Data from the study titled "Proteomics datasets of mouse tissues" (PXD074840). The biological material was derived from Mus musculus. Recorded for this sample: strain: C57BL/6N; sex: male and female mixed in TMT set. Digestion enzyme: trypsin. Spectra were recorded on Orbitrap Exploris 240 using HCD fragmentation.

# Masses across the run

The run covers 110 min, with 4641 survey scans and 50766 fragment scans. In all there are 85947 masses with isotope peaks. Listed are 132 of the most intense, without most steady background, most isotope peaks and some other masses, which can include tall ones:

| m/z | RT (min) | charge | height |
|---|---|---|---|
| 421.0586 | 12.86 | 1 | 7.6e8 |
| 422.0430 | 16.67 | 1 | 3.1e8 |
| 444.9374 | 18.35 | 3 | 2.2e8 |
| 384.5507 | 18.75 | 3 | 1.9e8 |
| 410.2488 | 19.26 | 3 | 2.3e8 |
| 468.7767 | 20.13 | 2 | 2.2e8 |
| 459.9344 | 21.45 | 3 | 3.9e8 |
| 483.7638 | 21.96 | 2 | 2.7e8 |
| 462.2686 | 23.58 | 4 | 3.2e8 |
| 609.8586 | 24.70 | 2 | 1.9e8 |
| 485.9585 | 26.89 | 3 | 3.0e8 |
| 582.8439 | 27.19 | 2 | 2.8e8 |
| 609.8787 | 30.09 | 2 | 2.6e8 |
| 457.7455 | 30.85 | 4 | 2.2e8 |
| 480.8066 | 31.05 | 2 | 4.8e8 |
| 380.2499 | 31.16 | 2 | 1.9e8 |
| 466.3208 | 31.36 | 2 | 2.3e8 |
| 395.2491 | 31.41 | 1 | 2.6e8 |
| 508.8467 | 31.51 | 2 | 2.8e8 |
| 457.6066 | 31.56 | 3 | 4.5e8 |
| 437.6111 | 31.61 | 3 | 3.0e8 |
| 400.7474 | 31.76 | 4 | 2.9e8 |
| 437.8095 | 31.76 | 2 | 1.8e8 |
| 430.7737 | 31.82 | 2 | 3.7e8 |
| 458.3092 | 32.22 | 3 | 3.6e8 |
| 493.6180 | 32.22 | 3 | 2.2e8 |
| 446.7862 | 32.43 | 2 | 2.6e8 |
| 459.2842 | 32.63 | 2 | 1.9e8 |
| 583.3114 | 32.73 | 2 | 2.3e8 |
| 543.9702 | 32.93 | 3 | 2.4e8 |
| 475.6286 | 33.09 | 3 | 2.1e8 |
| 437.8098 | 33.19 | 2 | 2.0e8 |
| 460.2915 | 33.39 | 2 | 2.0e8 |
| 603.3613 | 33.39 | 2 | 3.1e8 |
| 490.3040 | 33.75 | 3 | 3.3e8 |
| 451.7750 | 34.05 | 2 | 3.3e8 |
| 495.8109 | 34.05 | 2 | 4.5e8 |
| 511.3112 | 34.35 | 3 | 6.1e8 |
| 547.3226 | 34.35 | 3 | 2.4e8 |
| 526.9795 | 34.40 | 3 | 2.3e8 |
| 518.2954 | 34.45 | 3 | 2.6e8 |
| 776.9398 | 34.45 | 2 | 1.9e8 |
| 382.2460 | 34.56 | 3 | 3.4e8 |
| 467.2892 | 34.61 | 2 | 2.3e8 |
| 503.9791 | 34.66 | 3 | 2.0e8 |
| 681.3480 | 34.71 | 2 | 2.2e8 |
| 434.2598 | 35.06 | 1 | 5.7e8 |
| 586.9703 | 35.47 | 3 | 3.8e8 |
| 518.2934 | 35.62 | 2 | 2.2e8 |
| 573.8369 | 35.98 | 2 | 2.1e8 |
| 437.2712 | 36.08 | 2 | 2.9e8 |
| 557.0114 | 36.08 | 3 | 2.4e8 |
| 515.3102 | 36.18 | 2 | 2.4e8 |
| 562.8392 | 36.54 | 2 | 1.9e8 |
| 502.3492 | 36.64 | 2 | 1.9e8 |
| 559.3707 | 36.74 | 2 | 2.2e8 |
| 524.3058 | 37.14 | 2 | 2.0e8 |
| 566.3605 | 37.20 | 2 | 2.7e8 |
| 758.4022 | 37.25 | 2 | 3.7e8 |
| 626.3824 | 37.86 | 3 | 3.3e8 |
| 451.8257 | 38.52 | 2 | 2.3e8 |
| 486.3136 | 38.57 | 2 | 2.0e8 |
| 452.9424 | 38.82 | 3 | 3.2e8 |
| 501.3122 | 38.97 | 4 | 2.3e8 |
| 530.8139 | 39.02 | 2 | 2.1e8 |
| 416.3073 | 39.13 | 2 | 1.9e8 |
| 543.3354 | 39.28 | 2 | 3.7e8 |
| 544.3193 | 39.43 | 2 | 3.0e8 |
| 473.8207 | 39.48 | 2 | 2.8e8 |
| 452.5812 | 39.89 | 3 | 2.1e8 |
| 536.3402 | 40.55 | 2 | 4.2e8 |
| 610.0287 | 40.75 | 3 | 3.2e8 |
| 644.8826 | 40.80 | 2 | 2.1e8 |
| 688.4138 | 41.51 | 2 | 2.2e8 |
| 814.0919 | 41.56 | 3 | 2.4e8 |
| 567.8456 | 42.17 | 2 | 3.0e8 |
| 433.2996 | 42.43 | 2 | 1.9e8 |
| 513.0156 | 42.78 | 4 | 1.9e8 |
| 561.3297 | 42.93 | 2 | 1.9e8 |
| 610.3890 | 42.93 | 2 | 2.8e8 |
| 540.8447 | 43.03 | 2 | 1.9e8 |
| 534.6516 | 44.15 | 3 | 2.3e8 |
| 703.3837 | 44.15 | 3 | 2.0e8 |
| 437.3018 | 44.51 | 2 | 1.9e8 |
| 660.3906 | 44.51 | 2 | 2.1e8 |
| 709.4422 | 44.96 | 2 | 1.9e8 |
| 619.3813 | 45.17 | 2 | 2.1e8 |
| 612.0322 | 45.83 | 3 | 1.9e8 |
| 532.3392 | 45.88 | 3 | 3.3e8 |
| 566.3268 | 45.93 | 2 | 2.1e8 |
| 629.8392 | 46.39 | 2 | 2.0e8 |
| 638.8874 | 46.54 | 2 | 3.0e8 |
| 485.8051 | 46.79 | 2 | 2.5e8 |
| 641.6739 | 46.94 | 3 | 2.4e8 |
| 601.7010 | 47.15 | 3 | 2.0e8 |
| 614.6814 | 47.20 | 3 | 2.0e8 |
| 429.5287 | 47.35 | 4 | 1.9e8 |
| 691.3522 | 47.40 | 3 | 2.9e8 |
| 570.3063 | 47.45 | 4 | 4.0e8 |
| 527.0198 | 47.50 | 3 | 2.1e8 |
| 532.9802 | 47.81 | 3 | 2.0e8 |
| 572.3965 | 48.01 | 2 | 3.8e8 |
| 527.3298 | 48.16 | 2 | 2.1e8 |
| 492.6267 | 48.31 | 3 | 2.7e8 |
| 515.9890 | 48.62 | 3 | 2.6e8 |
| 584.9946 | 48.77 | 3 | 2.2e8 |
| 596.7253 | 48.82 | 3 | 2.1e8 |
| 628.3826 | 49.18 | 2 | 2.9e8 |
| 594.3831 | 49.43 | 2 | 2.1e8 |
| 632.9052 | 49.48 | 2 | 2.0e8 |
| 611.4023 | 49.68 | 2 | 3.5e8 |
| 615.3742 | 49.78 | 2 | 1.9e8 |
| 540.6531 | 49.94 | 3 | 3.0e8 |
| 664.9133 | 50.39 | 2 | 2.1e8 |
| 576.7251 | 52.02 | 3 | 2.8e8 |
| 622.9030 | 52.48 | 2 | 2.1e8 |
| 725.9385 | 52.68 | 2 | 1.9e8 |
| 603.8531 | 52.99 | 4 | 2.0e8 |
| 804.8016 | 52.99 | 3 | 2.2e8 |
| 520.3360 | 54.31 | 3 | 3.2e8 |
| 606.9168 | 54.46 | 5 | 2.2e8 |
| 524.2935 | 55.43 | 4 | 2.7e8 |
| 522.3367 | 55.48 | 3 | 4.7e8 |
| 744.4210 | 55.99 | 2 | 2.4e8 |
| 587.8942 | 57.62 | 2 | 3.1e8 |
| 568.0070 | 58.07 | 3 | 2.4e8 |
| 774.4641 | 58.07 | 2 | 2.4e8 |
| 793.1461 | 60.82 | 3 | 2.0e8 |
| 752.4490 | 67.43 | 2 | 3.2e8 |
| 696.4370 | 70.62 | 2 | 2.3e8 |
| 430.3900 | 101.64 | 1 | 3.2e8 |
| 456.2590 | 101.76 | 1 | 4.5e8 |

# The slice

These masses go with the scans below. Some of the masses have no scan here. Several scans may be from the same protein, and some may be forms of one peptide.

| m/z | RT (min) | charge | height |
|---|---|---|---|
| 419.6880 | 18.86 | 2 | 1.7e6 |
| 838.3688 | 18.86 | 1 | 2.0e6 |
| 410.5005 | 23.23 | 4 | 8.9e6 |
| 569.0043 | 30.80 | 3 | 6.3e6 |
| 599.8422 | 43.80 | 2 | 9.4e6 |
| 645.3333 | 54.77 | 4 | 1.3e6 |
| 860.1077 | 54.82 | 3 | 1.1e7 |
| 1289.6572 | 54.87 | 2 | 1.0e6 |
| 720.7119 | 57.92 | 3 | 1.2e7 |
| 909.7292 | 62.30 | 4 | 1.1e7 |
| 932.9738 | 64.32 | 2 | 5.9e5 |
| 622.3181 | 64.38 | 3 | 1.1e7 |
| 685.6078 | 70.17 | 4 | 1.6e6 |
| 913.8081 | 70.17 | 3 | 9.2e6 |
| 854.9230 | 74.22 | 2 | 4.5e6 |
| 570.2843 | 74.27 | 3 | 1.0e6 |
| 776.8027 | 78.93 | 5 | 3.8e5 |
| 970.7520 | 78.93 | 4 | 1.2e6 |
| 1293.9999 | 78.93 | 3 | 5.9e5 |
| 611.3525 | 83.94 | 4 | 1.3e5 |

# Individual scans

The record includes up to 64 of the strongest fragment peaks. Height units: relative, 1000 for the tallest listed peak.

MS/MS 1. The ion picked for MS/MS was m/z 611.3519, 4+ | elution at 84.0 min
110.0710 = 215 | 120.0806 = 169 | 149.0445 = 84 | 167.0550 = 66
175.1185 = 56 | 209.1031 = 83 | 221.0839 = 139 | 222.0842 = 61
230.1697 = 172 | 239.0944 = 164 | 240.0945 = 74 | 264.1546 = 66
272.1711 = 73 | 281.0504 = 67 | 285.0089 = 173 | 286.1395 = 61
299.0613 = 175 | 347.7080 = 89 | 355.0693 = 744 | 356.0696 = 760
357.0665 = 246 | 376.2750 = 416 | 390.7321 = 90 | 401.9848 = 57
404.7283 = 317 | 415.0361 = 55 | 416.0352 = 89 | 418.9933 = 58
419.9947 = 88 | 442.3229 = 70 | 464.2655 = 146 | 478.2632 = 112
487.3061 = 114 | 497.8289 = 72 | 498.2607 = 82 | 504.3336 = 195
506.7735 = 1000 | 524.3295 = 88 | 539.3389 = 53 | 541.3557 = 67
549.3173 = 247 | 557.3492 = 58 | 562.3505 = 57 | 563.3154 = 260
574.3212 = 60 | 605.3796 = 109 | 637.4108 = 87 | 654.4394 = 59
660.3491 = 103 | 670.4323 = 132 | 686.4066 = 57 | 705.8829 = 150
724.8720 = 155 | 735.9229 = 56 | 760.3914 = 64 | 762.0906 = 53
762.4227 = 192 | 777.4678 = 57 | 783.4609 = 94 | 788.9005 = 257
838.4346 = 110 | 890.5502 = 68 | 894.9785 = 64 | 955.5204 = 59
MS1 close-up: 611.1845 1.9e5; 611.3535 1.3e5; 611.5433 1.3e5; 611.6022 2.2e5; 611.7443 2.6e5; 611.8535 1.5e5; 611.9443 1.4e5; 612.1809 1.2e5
Interpreted peaks: y1 at 175.1185, y2 at 272.1711, y4 at 541.3557, y5 at 654.4394, y9^2+ at 497.8289, y10^2+ at 562.3505, y13^2+ at 735.9229, b3 at 574.3212, b9^2+ at 660.3491, b10^2+ at 724.8720, b11^2+ at 760.3914, b12^2+ at 788.9005, b13^2+ at 838.4346, b14^2+ at 894.9785, y4-NH3 at 524.3295, y5-NH3 at 637.4108, b6-NH3 at 955.5204, b6-NH3^2+ at 478.2632, immonium F at 120.0806, intact tag at 230.1697
Likeliest peptide: [TMT6plex]-IC[Carbamidomethyl]AIREAFEEAGVLLLRPR, 0.99

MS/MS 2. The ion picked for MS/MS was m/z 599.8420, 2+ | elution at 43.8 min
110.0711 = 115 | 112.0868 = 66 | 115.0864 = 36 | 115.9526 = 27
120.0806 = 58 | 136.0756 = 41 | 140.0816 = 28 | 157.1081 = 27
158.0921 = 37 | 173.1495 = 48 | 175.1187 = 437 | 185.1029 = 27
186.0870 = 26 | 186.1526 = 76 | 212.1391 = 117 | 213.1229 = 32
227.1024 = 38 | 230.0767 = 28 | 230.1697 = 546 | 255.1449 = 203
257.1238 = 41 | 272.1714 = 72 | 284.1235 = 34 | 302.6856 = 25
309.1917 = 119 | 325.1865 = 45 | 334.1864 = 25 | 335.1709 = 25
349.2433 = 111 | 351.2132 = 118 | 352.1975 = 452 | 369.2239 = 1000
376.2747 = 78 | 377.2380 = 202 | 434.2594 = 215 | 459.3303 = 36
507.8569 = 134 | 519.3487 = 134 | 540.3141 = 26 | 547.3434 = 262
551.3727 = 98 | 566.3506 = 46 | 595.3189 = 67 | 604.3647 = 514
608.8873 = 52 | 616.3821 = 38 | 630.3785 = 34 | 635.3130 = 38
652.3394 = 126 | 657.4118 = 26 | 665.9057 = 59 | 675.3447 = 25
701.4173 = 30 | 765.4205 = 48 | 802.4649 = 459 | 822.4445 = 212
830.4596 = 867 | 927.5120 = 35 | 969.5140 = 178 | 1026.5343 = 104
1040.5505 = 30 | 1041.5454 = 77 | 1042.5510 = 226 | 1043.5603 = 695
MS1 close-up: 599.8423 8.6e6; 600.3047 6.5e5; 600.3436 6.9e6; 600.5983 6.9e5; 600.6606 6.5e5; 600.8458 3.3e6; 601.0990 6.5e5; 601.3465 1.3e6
Interpreted peaks: y1 at 175.1187, y2 at 272.1714, y3 at 369.2239, y5 at 595.3189, y6 at 652.3394, y7 at 765.4205, y8 at 822.4445, b1 at 377.2380, b2 at 434.2594, b3 at 547.3434, b4 at 604.3647, b5 at 701.4173, b6 at 830.4596, b7 at 927.5120, y1-H2O at 157.1081, y1-NH3 at 158.0921, y2-NH3 at 255.1449, y3-H2O at 351.2132, y3-NH3 at 352.1975, y6-NH3 at 635.3130, a1 at 349.2433, a3 at 519.3487, a6 at 802.4649, int. PE at 227.1024, int. GPE at 284.1235, int. GLGP at 325.1865, immonium R-NH3 at 112.0868, immonium F at 120.0806, intact tag at 230.1697
Likeliest peptide: [TMT6plex]-FGLGPEPPR, 0.99

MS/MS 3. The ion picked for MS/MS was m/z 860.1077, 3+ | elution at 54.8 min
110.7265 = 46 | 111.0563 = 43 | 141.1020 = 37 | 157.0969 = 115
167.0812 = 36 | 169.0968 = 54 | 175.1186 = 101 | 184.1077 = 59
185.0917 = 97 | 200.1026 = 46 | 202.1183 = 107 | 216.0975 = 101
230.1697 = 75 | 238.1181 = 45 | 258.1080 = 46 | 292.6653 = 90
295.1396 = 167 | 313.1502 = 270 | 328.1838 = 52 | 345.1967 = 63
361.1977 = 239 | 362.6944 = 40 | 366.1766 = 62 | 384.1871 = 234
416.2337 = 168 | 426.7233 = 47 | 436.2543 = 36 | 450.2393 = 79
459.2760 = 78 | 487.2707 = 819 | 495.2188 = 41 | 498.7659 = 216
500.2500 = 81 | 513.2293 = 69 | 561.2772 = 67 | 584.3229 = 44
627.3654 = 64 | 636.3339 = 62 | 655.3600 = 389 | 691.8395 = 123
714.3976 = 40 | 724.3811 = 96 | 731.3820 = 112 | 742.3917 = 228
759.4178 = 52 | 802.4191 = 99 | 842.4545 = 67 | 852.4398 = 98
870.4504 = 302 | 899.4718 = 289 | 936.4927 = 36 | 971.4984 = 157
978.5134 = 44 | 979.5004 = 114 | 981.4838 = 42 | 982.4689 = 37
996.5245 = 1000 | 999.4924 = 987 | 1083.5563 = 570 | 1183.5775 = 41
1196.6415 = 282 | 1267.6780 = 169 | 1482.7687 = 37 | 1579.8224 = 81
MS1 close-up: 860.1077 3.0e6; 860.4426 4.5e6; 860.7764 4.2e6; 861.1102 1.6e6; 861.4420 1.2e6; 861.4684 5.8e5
Interpreted peaks: y1 at 175.1186, y2 at 361.1977, y4 at 561.2772, y6 at 731.3820, y7 at 802.4191, y8 at 899.4718, y8^2+ at 450.2393, y9 at 996.5245, y9^2+ at 498.7659, y10 at 1083.5563, y11 at 1196.6415, y12 at 1267.6780, y14 at 1482.7687, y15 at 1579.8224, b1 at 345.1967, b2 at 416.2337, b3 at 487.2707, b4 at 584.3229, b5 at 655.3600, b6 at 742.3917, b7 at 870.4504, b8 at 999.4924, b10 at 1183.5775, y9-H2O at 978.5134, y9-NH3 at 979.5004, b6-H2O at 724.3811, b7-H2O at 852.4398, b8-H2O at 981.4838, b8-NH3 at 982.4689, a3 at 459.2760, a5 at 627.3654, a6 at 714.3976, a7 at 842.4545, a8 at 971.4984, int. AP-CO at 141.1020, int. PS-CO at 157.0969, int. PS-H2O at 167.0812, int. AP at 169.0968, int. PS at 185.0917, int. QA at 200.1026, int. SQ at 216.0975, int. QE at 258.1080, int. PSQ-H2O at 295.1396, int. PSQ at 313.1502, int. PASQ at 384.1871, int. PPAGL at 436.2543, int. LAEW at 500.2500, int. PASQE at 513.2293, intact tag at 230.1697
Likeliest peptide: [TMT6plex]-DAAPASQEPSQALSPPAGLAEWR, 0.99

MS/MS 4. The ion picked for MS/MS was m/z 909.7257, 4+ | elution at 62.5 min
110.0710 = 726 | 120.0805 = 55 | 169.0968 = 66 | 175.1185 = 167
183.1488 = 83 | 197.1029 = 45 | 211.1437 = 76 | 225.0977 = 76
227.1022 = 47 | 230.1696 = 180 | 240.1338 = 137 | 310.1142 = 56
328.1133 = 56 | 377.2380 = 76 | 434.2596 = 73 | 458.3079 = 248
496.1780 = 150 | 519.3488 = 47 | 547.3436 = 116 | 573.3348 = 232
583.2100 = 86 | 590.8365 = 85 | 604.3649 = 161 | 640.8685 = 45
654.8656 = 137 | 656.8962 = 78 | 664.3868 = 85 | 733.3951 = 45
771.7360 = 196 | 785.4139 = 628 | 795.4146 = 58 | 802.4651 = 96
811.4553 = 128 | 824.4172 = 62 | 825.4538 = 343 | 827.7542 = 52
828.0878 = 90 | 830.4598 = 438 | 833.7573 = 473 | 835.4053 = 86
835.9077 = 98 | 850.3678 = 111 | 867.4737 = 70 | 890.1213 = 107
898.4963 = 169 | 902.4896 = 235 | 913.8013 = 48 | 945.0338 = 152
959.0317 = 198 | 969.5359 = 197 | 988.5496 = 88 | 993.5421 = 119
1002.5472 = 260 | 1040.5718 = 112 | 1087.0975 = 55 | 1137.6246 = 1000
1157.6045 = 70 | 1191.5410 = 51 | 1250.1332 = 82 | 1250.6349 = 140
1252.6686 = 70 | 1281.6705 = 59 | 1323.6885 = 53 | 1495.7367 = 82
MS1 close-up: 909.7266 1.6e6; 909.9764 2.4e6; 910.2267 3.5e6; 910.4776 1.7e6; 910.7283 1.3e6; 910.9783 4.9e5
Compared with scan 2, the neutral mass is about 2437.20 Da heavier. Recurring here: that scan's b1, b2, b3, b4, b6 and y1.
Interpreted peaks: y1 at 175.1185, y4 at 458.3079, y5 at 573.3348, y7 at 785.4139, y8 at 898.4963, y9 at 969.5359, y10 at 1040.5718, y11 at 1137.6246, y13 at 1323.6885, y15 at 1495.7367, b1 at 377.2380, b2 at 434.2596, b3 at 547.3436, b4 at 604.3649, b6 at 830.4598, b9^2+ at 590.8365, b10^2+ at 654.8656, b13^2+ at 825.4538, b15^2+ at 902.4896, b16^2+ at 959.0317, b17^2+ at 1002.5472, b19^3+ at 733.3951, b20^3+ at 771.7360, b21^3+ at 795.4146, b22^2+ at 1250.1332, b22^3+ at 833.7573, b17-H2O^2+ at 993.5421, a3 at 519.3488, a6 at 802.4651, int. PA at 169.0968, int. LP-CO at 183.1488, int. SH-CO at 197.1029, int. LP at 211.1437, int. SH at 225.0977, int. PE at 227.1022, int. PAA at 240.1338, int. HGD at 310.1142, int. PDD at 328.1133, immonium H at 110.0710, immonium F at 120.0805, intact tag at 230.1696, b22^2+ 13C at 1250.6349
Likeliest peptide: [TMT6plex]-FGLGPEPPRQPPFPGLSHGDADPAALPDDVALR, 0.99

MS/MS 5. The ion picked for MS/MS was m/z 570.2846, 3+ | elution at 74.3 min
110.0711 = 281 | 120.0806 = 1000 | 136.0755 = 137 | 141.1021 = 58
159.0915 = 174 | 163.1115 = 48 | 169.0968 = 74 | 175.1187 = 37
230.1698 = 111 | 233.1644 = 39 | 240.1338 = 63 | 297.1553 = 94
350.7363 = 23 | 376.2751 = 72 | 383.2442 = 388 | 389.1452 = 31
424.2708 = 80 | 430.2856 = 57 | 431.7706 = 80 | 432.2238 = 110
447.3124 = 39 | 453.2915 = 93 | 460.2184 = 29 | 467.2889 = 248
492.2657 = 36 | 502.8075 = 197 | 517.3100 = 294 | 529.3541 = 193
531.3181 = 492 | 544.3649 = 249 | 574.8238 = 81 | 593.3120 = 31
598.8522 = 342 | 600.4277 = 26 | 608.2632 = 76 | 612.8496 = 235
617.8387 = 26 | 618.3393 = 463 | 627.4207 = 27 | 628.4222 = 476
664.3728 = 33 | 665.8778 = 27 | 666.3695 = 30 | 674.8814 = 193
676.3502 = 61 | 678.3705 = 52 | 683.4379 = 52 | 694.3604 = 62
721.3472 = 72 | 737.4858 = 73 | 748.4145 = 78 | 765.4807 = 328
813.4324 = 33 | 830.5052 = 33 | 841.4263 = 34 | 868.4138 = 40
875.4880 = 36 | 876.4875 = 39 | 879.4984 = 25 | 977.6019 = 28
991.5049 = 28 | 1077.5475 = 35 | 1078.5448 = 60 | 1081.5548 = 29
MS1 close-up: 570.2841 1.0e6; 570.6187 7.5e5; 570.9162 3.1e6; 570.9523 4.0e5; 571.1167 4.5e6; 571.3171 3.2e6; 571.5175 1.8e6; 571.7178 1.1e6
Interpreted peaks: y1 at 175.1187, y4 at 608.2632, y5 at 721.3472, y6 at 868.4138, b2 at 492.2657, b3 at 593.3120, b4 at 694.3604, b5 at 841.4263, b4-H2O at 676.3502, a4 at 666.3695, a5 at 813.4324, immonium F at 120.0806, intact tag at 230.1698
Likeliest peptide: [TMT6plex]-FDTTFFLC[Carbamidomethyl]C[Carbamidomethyl]LR, 0.99
Likely co-fragmented peptide: [TMT6plex]-SIVVHPAAGYMFLSDWFRPAK[TMT6plex]/5 at m/z 570.92, with y1 at 376.2751, b2 at 430.2856, y2 at 447.3124, b3 at 529.3541, y3 at 544.3649, b4 at 628.4222, b5 at 765.4807

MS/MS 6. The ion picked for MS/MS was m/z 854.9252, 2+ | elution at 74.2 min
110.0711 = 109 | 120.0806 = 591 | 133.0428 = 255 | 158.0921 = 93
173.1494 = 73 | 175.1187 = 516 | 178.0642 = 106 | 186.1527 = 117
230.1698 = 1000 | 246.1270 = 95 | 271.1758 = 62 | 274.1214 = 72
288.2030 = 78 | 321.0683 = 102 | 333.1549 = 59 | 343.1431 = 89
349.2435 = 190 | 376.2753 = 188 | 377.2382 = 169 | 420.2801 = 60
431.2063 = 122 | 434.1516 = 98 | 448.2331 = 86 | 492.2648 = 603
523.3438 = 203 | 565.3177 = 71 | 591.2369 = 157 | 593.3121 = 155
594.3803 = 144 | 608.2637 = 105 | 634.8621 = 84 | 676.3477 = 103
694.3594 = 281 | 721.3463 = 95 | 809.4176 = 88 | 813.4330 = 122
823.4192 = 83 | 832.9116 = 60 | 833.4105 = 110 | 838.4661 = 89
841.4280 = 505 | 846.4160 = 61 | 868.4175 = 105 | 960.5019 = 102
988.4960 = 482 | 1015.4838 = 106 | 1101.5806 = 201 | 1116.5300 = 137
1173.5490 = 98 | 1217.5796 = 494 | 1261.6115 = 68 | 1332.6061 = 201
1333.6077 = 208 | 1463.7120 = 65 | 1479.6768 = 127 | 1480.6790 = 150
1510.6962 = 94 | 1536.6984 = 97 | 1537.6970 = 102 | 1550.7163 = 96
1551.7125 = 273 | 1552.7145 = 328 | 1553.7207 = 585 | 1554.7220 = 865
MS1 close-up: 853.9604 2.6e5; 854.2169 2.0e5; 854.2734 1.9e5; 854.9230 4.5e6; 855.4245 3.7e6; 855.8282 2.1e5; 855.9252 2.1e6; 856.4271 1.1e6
The same neutral mass as scan 5, at another charge and at about the same time. Recurring here: scan 5's b2, b3, b4, b5, y1, y4, y5 and y6.
Interpreted peaks: y1 at 175.1187, y2 at 288.2030, y3 at 448.2331, y4 at 608.2637, y5 at 721.3463, y6 at 868.4175, y7 at 1015.4838, y8 at 1116.5300, y9 at 1217.5796, y10 at 1332.6061, b1 at 377.2382, b2 at 492.2648, b3 at 593.3121, b4 at 694.3594, b5 at 841.4280, b6 at 988.4960, b7 at 1101.5806, b8 at 1261.6115, y1-NH3 at 158.0921, y2-NH3 at 271.1758, y3-NH3 at 431.2063, y4-NH3 at 591.2369, b4-H2O at 676.3477, b5-H2O at 823.4192, a1 at 349.2435, a3 at 565.3177, a5 at 813.4330, a6 at 960.5019, precursor-NH3^2+ at 846.4160, int. LC[Carbamidomethyl]-CO at 246.1270, int. LC[Carbamidomethyl] at 274.1214, int. C[Carbamidomethyl]C[Carbamidomethyl] at 321.0683, int. LC[Carbamidomethyl]C[Carbamidomethyl] at 434.1516, immonium F at 120.0806, immonium C(cam) at 133.0428, intact tag at 230.1698, y10 13C at 1333.6077
Likeliest peptide: [TMT6plex]-FDTTFFLC[Carbamidomethyl]C[Carbamidomethyl]LR, 0.99

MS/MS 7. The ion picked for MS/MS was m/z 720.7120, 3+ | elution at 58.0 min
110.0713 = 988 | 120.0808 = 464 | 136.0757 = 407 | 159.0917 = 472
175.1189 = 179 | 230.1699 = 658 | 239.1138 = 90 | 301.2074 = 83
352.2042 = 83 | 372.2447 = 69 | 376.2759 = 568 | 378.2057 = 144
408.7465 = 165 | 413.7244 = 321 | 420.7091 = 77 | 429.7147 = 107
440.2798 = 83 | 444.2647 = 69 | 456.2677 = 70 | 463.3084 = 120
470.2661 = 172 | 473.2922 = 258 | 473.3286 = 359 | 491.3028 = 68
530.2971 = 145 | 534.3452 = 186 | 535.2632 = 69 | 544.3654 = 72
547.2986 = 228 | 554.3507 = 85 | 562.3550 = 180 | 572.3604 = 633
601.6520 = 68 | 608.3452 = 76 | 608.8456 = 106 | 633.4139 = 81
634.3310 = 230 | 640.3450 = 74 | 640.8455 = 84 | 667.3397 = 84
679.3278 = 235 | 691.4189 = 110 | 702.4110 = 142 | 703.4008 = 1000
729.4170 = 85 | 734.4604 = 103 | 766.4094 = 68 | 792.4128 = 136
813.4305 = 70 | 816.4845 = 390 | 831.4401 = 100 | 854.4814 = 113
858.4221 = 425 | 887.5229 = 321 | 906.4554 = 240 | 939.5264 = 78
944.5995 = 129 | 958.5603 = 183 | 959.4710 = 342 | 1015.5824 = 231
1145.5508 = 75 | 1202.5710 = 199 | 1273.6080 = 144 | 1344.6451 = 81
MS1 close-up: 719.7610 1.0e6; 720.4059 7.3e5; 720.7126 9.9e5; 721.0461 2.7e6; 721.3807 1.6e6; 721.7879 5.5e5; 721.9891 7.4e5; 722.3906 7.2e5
Interpreted peaks: y1 at 175.1189, y5 at 547.2986, y6 at 634.3310, y8 at 858.4221, y8^2+ at 429.7147, y9 at 959.4710, y10 at 1145.5508, y11 at 1202.5710, y12 at 1273.6080, y13 at 1344.6451, b1 at 301.2074, b2 at 372.2447, b3 at 473.2922, b4 at 572.3604, b5 at 703.4008, b6 at 816.4845, b7 at 887.5229, b8 at 958.5603, b9 at 1015.5824, y8-H2O^2+ at 420.7091, b4-H2O at 554.3507, a4 at 544.3654, int. TH at 239.1138, immonium H at 110.0713, immonium F at 120.0808, immonium W at 159.0917, intact tag at 230.1699
Likeliest peptide: [TMT6plex]-AATVMLAAGWTHSSPAGFR, 0.99

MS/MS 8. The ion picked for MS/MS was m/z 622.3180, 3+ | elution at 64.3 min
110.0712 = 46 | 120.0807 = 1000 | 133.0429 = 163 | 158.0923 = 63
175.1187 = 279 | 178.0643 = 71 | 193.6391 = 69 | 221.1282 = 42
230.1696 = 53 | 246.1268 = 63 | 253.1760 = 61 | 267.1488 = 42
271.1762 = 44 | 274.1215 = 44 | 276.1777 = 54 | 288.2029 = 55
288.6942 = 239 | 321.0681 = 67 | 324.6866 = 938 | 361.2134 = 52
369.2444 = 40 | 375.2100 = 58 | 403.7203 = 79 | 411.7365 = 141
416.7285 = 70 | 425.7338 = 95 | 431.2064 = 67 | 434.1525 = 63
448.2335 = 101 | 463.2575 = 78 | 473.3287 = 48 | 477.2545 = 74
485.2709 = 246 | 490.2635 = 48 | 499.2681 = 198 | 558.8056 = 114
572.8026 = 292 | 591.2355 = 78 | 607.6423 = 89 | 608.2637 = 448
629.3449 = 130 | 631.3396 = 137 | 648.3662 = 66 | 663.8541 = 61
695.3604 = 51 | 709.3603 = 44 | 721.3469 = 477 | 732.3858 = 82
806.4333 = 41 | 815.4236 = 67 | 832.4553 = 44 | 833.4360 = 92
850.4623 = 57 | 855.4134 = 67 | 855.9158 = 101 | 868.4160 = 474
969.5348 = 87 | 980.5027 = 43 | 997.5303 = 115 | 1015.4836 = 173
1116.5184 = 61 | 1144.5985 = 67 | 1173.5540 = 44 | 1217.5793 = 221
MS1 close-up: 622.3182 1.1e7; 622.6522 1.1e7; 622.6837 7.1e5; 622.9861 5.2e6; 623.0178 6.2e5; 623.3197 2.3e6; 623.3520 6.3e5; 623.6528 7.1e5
Compared with scan 6, the neutral mass is about 156.10 Da heavier. The peaks in common include scan 6's y1, y2, y3, y4, y5, y6, y7 and y9. Shifted by that mass: scan 6's b2 to 648.3662 (b3 here), b4 to 850.4623 (b5 here), b5 to 997.5303 (b6 here), b6 to 1144.5985 (b7 here).
Interpreted peaks: y1 at 175.1187, y2 at 288.2029, y3 at 448.2335, y4 at 608.2637, y5 at 721.3469, y6 at 868.4160, y7 at 1015.4836, y9 at 1217.5793, b1^2+ at 193.6391, b3 at 648.3662, b3^2+ at 324.6866, b4^2+ at 375.2100, b5 at 850.4623, b5^2+ at 425.7338, b6 at 997.5303, b6^2+ at 499.2681, b7 at 1144.5985, b7^2+ at 572.8026, b8^2+ at 629.3449, b9^2+ at 709.3603, y1-NH3 at 158.0923, y2-NH3 at 271.1762, y3-NH3 at 431.2064, y4-NH3 at 591.2355, b3-NH3 at 631.3396, b4-NH3 at 732.3858, b5-H2O at 832.4553, b5-NH3 at 833.4360, b5-H2O^2+ at 416.7285, b6-NH3 at 980.5027, b6-H2O^2+ at 490.2635, a6 at 969.5348, int. LC[Carbamidomethyl]-CO at 246.1268, int. LC[Carbamidomethyl] at 274.1215, int. C[Carbamidomethyl]C[Carbamidomethyl] at 321.0681, int. LC[Carbamidomethyl]C[Carbamidomethyl] at 434.1525, immonium F at 120.0807, immonium C(cam) at 133.0429, intact tag at 230.1696
Likeliest peptide: [TMT6plex]-RFDTTFFLC[Carbamidomethyl]C[Carbamidomethyl]LR, 0.99

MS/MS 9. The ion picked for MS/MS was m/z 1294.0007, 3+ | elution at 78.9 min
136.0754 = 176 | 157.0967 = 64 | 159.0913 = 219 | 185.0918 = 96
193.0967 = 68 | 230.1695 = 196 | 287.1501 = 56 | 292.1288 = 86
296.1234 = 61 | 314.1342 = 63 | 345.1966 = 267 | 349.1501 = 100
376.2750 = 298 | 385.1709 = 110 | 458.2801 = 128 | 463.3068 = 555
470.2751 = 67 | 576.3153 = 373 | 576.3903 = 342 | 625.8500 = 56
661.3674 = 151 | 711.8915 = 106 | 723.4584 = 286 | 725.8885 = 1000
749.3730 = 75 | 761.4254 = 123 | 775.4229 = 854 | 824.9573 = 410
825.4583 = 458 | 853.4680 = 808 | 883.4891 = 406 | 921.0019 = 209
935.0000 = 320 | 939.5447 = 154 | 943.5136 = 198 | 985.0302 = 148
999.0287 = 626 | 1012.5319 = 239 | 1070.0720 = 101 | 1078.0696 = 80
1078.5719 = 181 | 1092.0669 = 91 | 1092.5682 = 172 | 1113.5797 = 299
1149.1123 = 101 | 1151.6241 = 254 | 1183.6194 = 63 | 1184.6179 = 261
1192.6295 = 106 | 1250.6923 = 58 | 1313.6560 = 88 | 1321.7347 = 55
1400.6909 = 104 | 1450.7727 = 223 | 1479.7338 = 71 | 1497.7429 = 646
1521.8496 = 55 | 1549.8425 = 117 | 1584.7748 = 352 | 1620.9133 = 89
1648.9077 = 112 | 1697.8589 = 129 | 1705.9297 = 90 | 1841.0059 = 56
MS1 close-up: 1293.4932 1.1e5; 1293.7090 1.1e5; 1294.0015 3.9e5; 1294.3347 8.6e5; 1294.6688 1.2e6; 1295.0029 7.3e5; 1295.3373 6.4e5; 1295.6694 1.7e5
Interpreted peaks: y1 at 376.2750, y2 at 463.3068, y3 at 576.3903, y4 at 723.4584, y5 at 883.4891, y6 at 1012.5319, y7 at 1113.5797, y8 at 1184.6179, y9 at 1313.6560, y10 at 1400.6909, y11 at 1497.7429, y11^2+ at 749.3730, y12 at 1584.7748, y13 at 1697.8589, b1 at 345.1966, b2 at 458.2801, b6 at 939.5447, b6^2+ at 470.2751, b8 at 1151.6241, b8^2+ at 576.3153, b9 at 1250.6923, b9^2+ at 625.8500, b10 at 1321.7347, b10^2+ at 661.3674, b11 at 1450.7727, b11^2+ at 725.8885, b12 at 1549.8425, b12^2+ at 775.4229, b13 at 1648.9077, b13^2+ at 824.9573, b14 at 1705.9297, b14^2+ at 853.4680, b15^2+ at 935.0000, b16^2+ at 999.0287, b17^2+ at 1092.0669, y11-H2O at 1479.7338, b19-NH3^2+ at 1183.6194, a12 at 1521.8496, a13 at 1620.9133, int. VG at 157.0967, int. SP at 185.0918, int. YQ at 292.1288, int. PSE-H2O at 296.1234, int. PSE at 314.1342, int. GYQ at 349.1501, int. PSEA at 385.1709, immonium Y at 136.0754, immonium W at 159.0913, intact tag at 230.1695, b13^2+ 13C at 825.4583, b17^2+ 13C at 1092.5682
Likeliest peptide: [TMT6plex]-DIPRVEPDVAEVVGYQWLSPSEATEC[Carbamidomethyl]FLSK[TMT6plex], 0.99

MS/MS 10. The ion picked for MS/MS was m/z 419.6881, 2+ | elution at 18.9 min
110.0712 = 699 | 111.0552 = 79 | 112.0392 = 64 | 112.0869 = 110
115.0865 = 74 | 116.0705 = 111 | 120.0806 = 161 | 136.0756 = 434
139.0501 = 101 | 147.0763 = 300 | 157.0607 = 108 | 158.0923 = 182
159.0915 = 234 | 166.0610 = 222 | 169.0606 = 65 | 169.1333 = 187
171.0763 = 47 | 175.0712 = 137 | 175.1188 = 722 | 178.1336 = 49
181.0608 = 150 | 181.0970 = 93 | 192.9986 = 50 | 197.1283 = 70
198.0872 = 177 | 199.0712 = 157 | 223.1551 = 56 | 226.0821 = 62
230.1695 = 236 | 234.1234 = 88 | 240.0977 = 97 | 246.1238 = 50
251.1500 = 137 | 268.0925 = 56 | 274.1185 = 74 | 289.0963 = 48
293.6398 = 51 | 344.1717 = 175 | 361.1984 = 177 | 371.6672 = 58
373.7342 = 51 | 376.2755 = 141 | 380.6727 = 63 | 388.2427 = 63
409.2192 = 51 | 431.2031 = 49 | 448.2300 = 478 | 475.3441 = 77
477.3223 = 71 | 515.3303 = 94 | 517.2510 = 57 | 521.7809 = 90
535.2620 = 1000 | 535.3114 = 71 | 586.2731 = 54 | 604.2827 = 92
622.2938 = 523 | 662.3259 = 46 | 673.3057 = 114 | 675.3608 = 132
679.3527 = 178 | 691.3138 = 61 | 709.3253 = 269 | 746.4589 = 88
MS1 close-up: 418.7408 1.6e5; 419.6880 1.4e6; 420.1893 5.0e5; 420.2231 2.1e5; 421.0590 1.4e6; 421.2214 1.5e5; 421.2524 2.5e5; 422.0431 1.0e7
Interpreted peaks: y1 at 175.1188, y2 at 361.1984, y3 at 448.2300, y4 at 535.2620, y5 at 622.2938, y6 at 709.3253, y1-NH3 at 158.0923, y2-NH3 at 344.1717, y3-NH3 at 431.2031, y4-H2O at 517.2510, y5-H2O at 604.2827, y6-H2O at 691.3138, b2-H2O at 199.0712, int. SS-CO at 147.0763, int. SS-H2O at 157.0607, int. SS at 175.0712, int. SW-CO at 246.1238, int. SW at 274.1185, immonium R-NH3 at 112.0869, immonium W at 159.0915
Likeliest peptide: [Acetyl]-SSSSSWR, 0.98

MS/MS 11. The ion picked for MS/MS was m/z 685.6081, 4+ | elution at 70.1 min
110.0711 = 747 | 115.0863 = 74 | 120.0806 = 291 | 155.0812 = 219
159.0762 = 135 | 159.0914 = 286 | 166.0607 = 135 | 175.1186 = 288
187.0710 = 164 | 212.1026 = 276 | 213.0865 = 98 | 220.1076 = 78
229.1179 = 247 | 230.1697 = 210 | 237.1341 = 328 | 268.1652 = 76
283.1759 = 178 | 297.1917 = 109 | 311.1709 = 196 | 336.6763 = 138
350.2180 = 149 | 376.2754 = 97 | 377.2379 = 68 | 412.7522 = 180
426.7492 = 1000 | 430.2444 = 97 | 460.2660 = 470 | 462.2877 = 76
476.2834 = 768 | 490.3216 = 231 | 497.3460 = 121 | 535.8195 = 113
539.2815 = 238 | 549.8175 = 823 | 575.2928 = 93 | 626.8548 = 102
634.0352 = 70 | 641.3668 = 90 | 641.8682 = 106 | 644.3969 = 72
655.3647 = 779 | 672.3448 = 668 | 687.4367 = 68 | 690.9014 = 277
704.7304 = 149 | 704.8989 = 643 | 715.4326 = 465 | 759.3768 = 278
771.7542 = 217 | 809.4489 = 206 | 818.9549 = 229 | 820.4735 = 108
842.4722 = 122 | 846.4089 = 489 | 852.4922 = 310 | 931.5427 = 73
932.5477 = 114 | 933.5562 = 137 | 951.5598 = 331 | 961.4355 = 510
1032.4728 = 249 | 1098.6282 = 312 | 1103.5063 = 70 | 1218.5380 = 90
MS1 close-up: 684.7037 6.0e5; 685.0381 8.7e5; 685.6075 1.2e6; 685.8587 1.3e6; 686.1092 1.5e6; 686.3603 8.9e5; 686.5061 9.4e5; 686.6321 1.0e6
Interpreted peaks: y1 at 175.1186, y3 at 460.2660, y4 at 575.2928, y5 at 672.3448, y5^2+ at 336.6763, y6 at 759.3768, y7 at 846.4089, y8 at 961.4355, y9 at 1032.4728, y10 at 1103.5063, y11 at 1218.5380, b1 at 377.2379, b2 at 490.3216, b4 at 644.3969, b5 at 715.4326, b6 at 852.4922, b6^2+ at 426.7492, b7 at 951.5598, b7^2+ at 476.2834, b8 at 1098.6282, b8^2+ at 549.8175, b10^2+ at 626.8548, b11^2+ at 655.3647, b12^2+ at 704.8989, b14^2+ at 818.9549, b7-H2O at 933.5562, a5 at 687.4367, int. PG at 155.0812, int. DA-CO at 159.0762, int. DA at 187.0710, int. PGG at 212.1026, int. PD at 213.0865, int. LD at 229.1179, int. HV at 237.1341, int. LPG at 268.1652, int. PGGV at 311.1709, int. PGGVLD at 539.2815, immonium H at 110.0711, immonium F at 120.0806, immonium W at 159.0914, intact tag at 230.1697
Likeliest peptide: [TMT6plex]-FLPGAHVFPGGVLDAADSSPDWVR, 0.99

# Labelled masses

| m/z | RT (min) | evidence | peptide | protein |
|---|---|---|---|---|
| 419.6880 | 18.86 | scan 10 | [Acetyl]-SSSSSWR | Nudt19 |
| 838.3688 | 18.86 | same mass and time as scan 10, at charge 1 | [Acetyl]-SSSSSWR | Nudt19 |
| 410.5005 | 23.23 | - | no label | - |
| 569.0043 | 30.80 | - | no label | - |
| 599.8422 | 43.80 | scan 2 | [TMT6plex]-FGLGPEPPR | Nudt19 |
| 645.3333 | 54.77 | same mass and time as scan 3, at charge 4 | [TMT6plex]-DAAPASQEPSQALSPPAGLAEWR | Nudt19 |
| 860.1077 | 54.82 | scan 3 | [TMT6plex]-DAAPASQEPSQALSPPAGLAEWR | Nudt19 |
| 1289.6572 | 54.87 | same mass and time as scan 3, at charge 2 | [TMT6plex]-DAAPASQEPSQALSPPAGLAEWR | Nudt19 |
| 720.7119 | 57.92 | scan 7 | [TMT6plex]-AATVMLAAGWTHSSPAGFR | Nudt19 |
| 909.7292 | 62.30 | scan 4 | [TMT6plex]-FGLGPEPPRQPPFPGLSHGDADPAALPDDVALR | Nudt19 |
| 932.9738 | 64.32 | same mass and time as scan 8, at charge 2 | [TMT6plex]-RFDTTFFLC[Carbamidomethyl]C[Carbamidomethyl]LR | Nudt19 |
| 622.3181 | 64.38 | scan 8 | [TMT6plex]-RFDTTFFLC[Carbamidomethyl]C[Carbamidomethyl]LR | Nudt19 |
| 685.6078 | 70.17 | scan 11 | [TMT6plex]-FLPGAHVFPGGVLDAADSSPDWVR | Nudt19 |
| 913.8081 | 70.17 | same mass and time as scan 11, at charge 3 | [TMT6plex]-FLPGAHVFPGGVLDAADSSPDWVR | Nudt19 |
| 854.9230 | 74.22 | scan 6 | [TMT6plex]-FDTTFFLC[Carbamidomethyl]C[Carbamidomethyl]LR | Nudt19 |
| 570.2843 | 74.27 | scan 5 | [TMT6plex]-FDTTFFLC[Carbamidomethyl]C[Carbamidomethyl]LR | Nudt19 |
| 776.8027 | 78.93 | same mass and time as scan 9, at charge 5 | [TMT6plex]-DIPRVEPDVAEVVGYQWLSPSEATEC[Carbamidomethyl]FLSK[TMT6plex] | Nudt19 |
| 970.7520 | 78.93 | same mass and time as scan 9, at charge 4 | [TMT6plex]-DIPRVEPDVAEVVGYQWLSPSEATEC[Carbamidomethyl]FLSK[TMT6plex] | Nudt19 |
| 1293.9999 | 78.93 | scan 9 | [TMT6plex]-DIPRVEPDVAEVVGYQWLSPSEATEC[Carbamidomethyl]FLSK[TMT6plex] | Nudt19 |
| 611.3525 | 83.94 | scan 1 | [TMT6plex]-IC[Carbamidomethyl]AIREAFEEAGVLLLRPR | Nudt19 |

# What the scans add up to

- Scans 1, 2, 3, 4, 5, 6, 7, 8, 9, 10 and 11: 10 peptides of Acyl-coenzyme A diphosphatase NUDT19 (Nudt19, P11930). These scans cover residues 2-8, 10-28, 40-63, 74-148 and 190-231 of its 357 residues.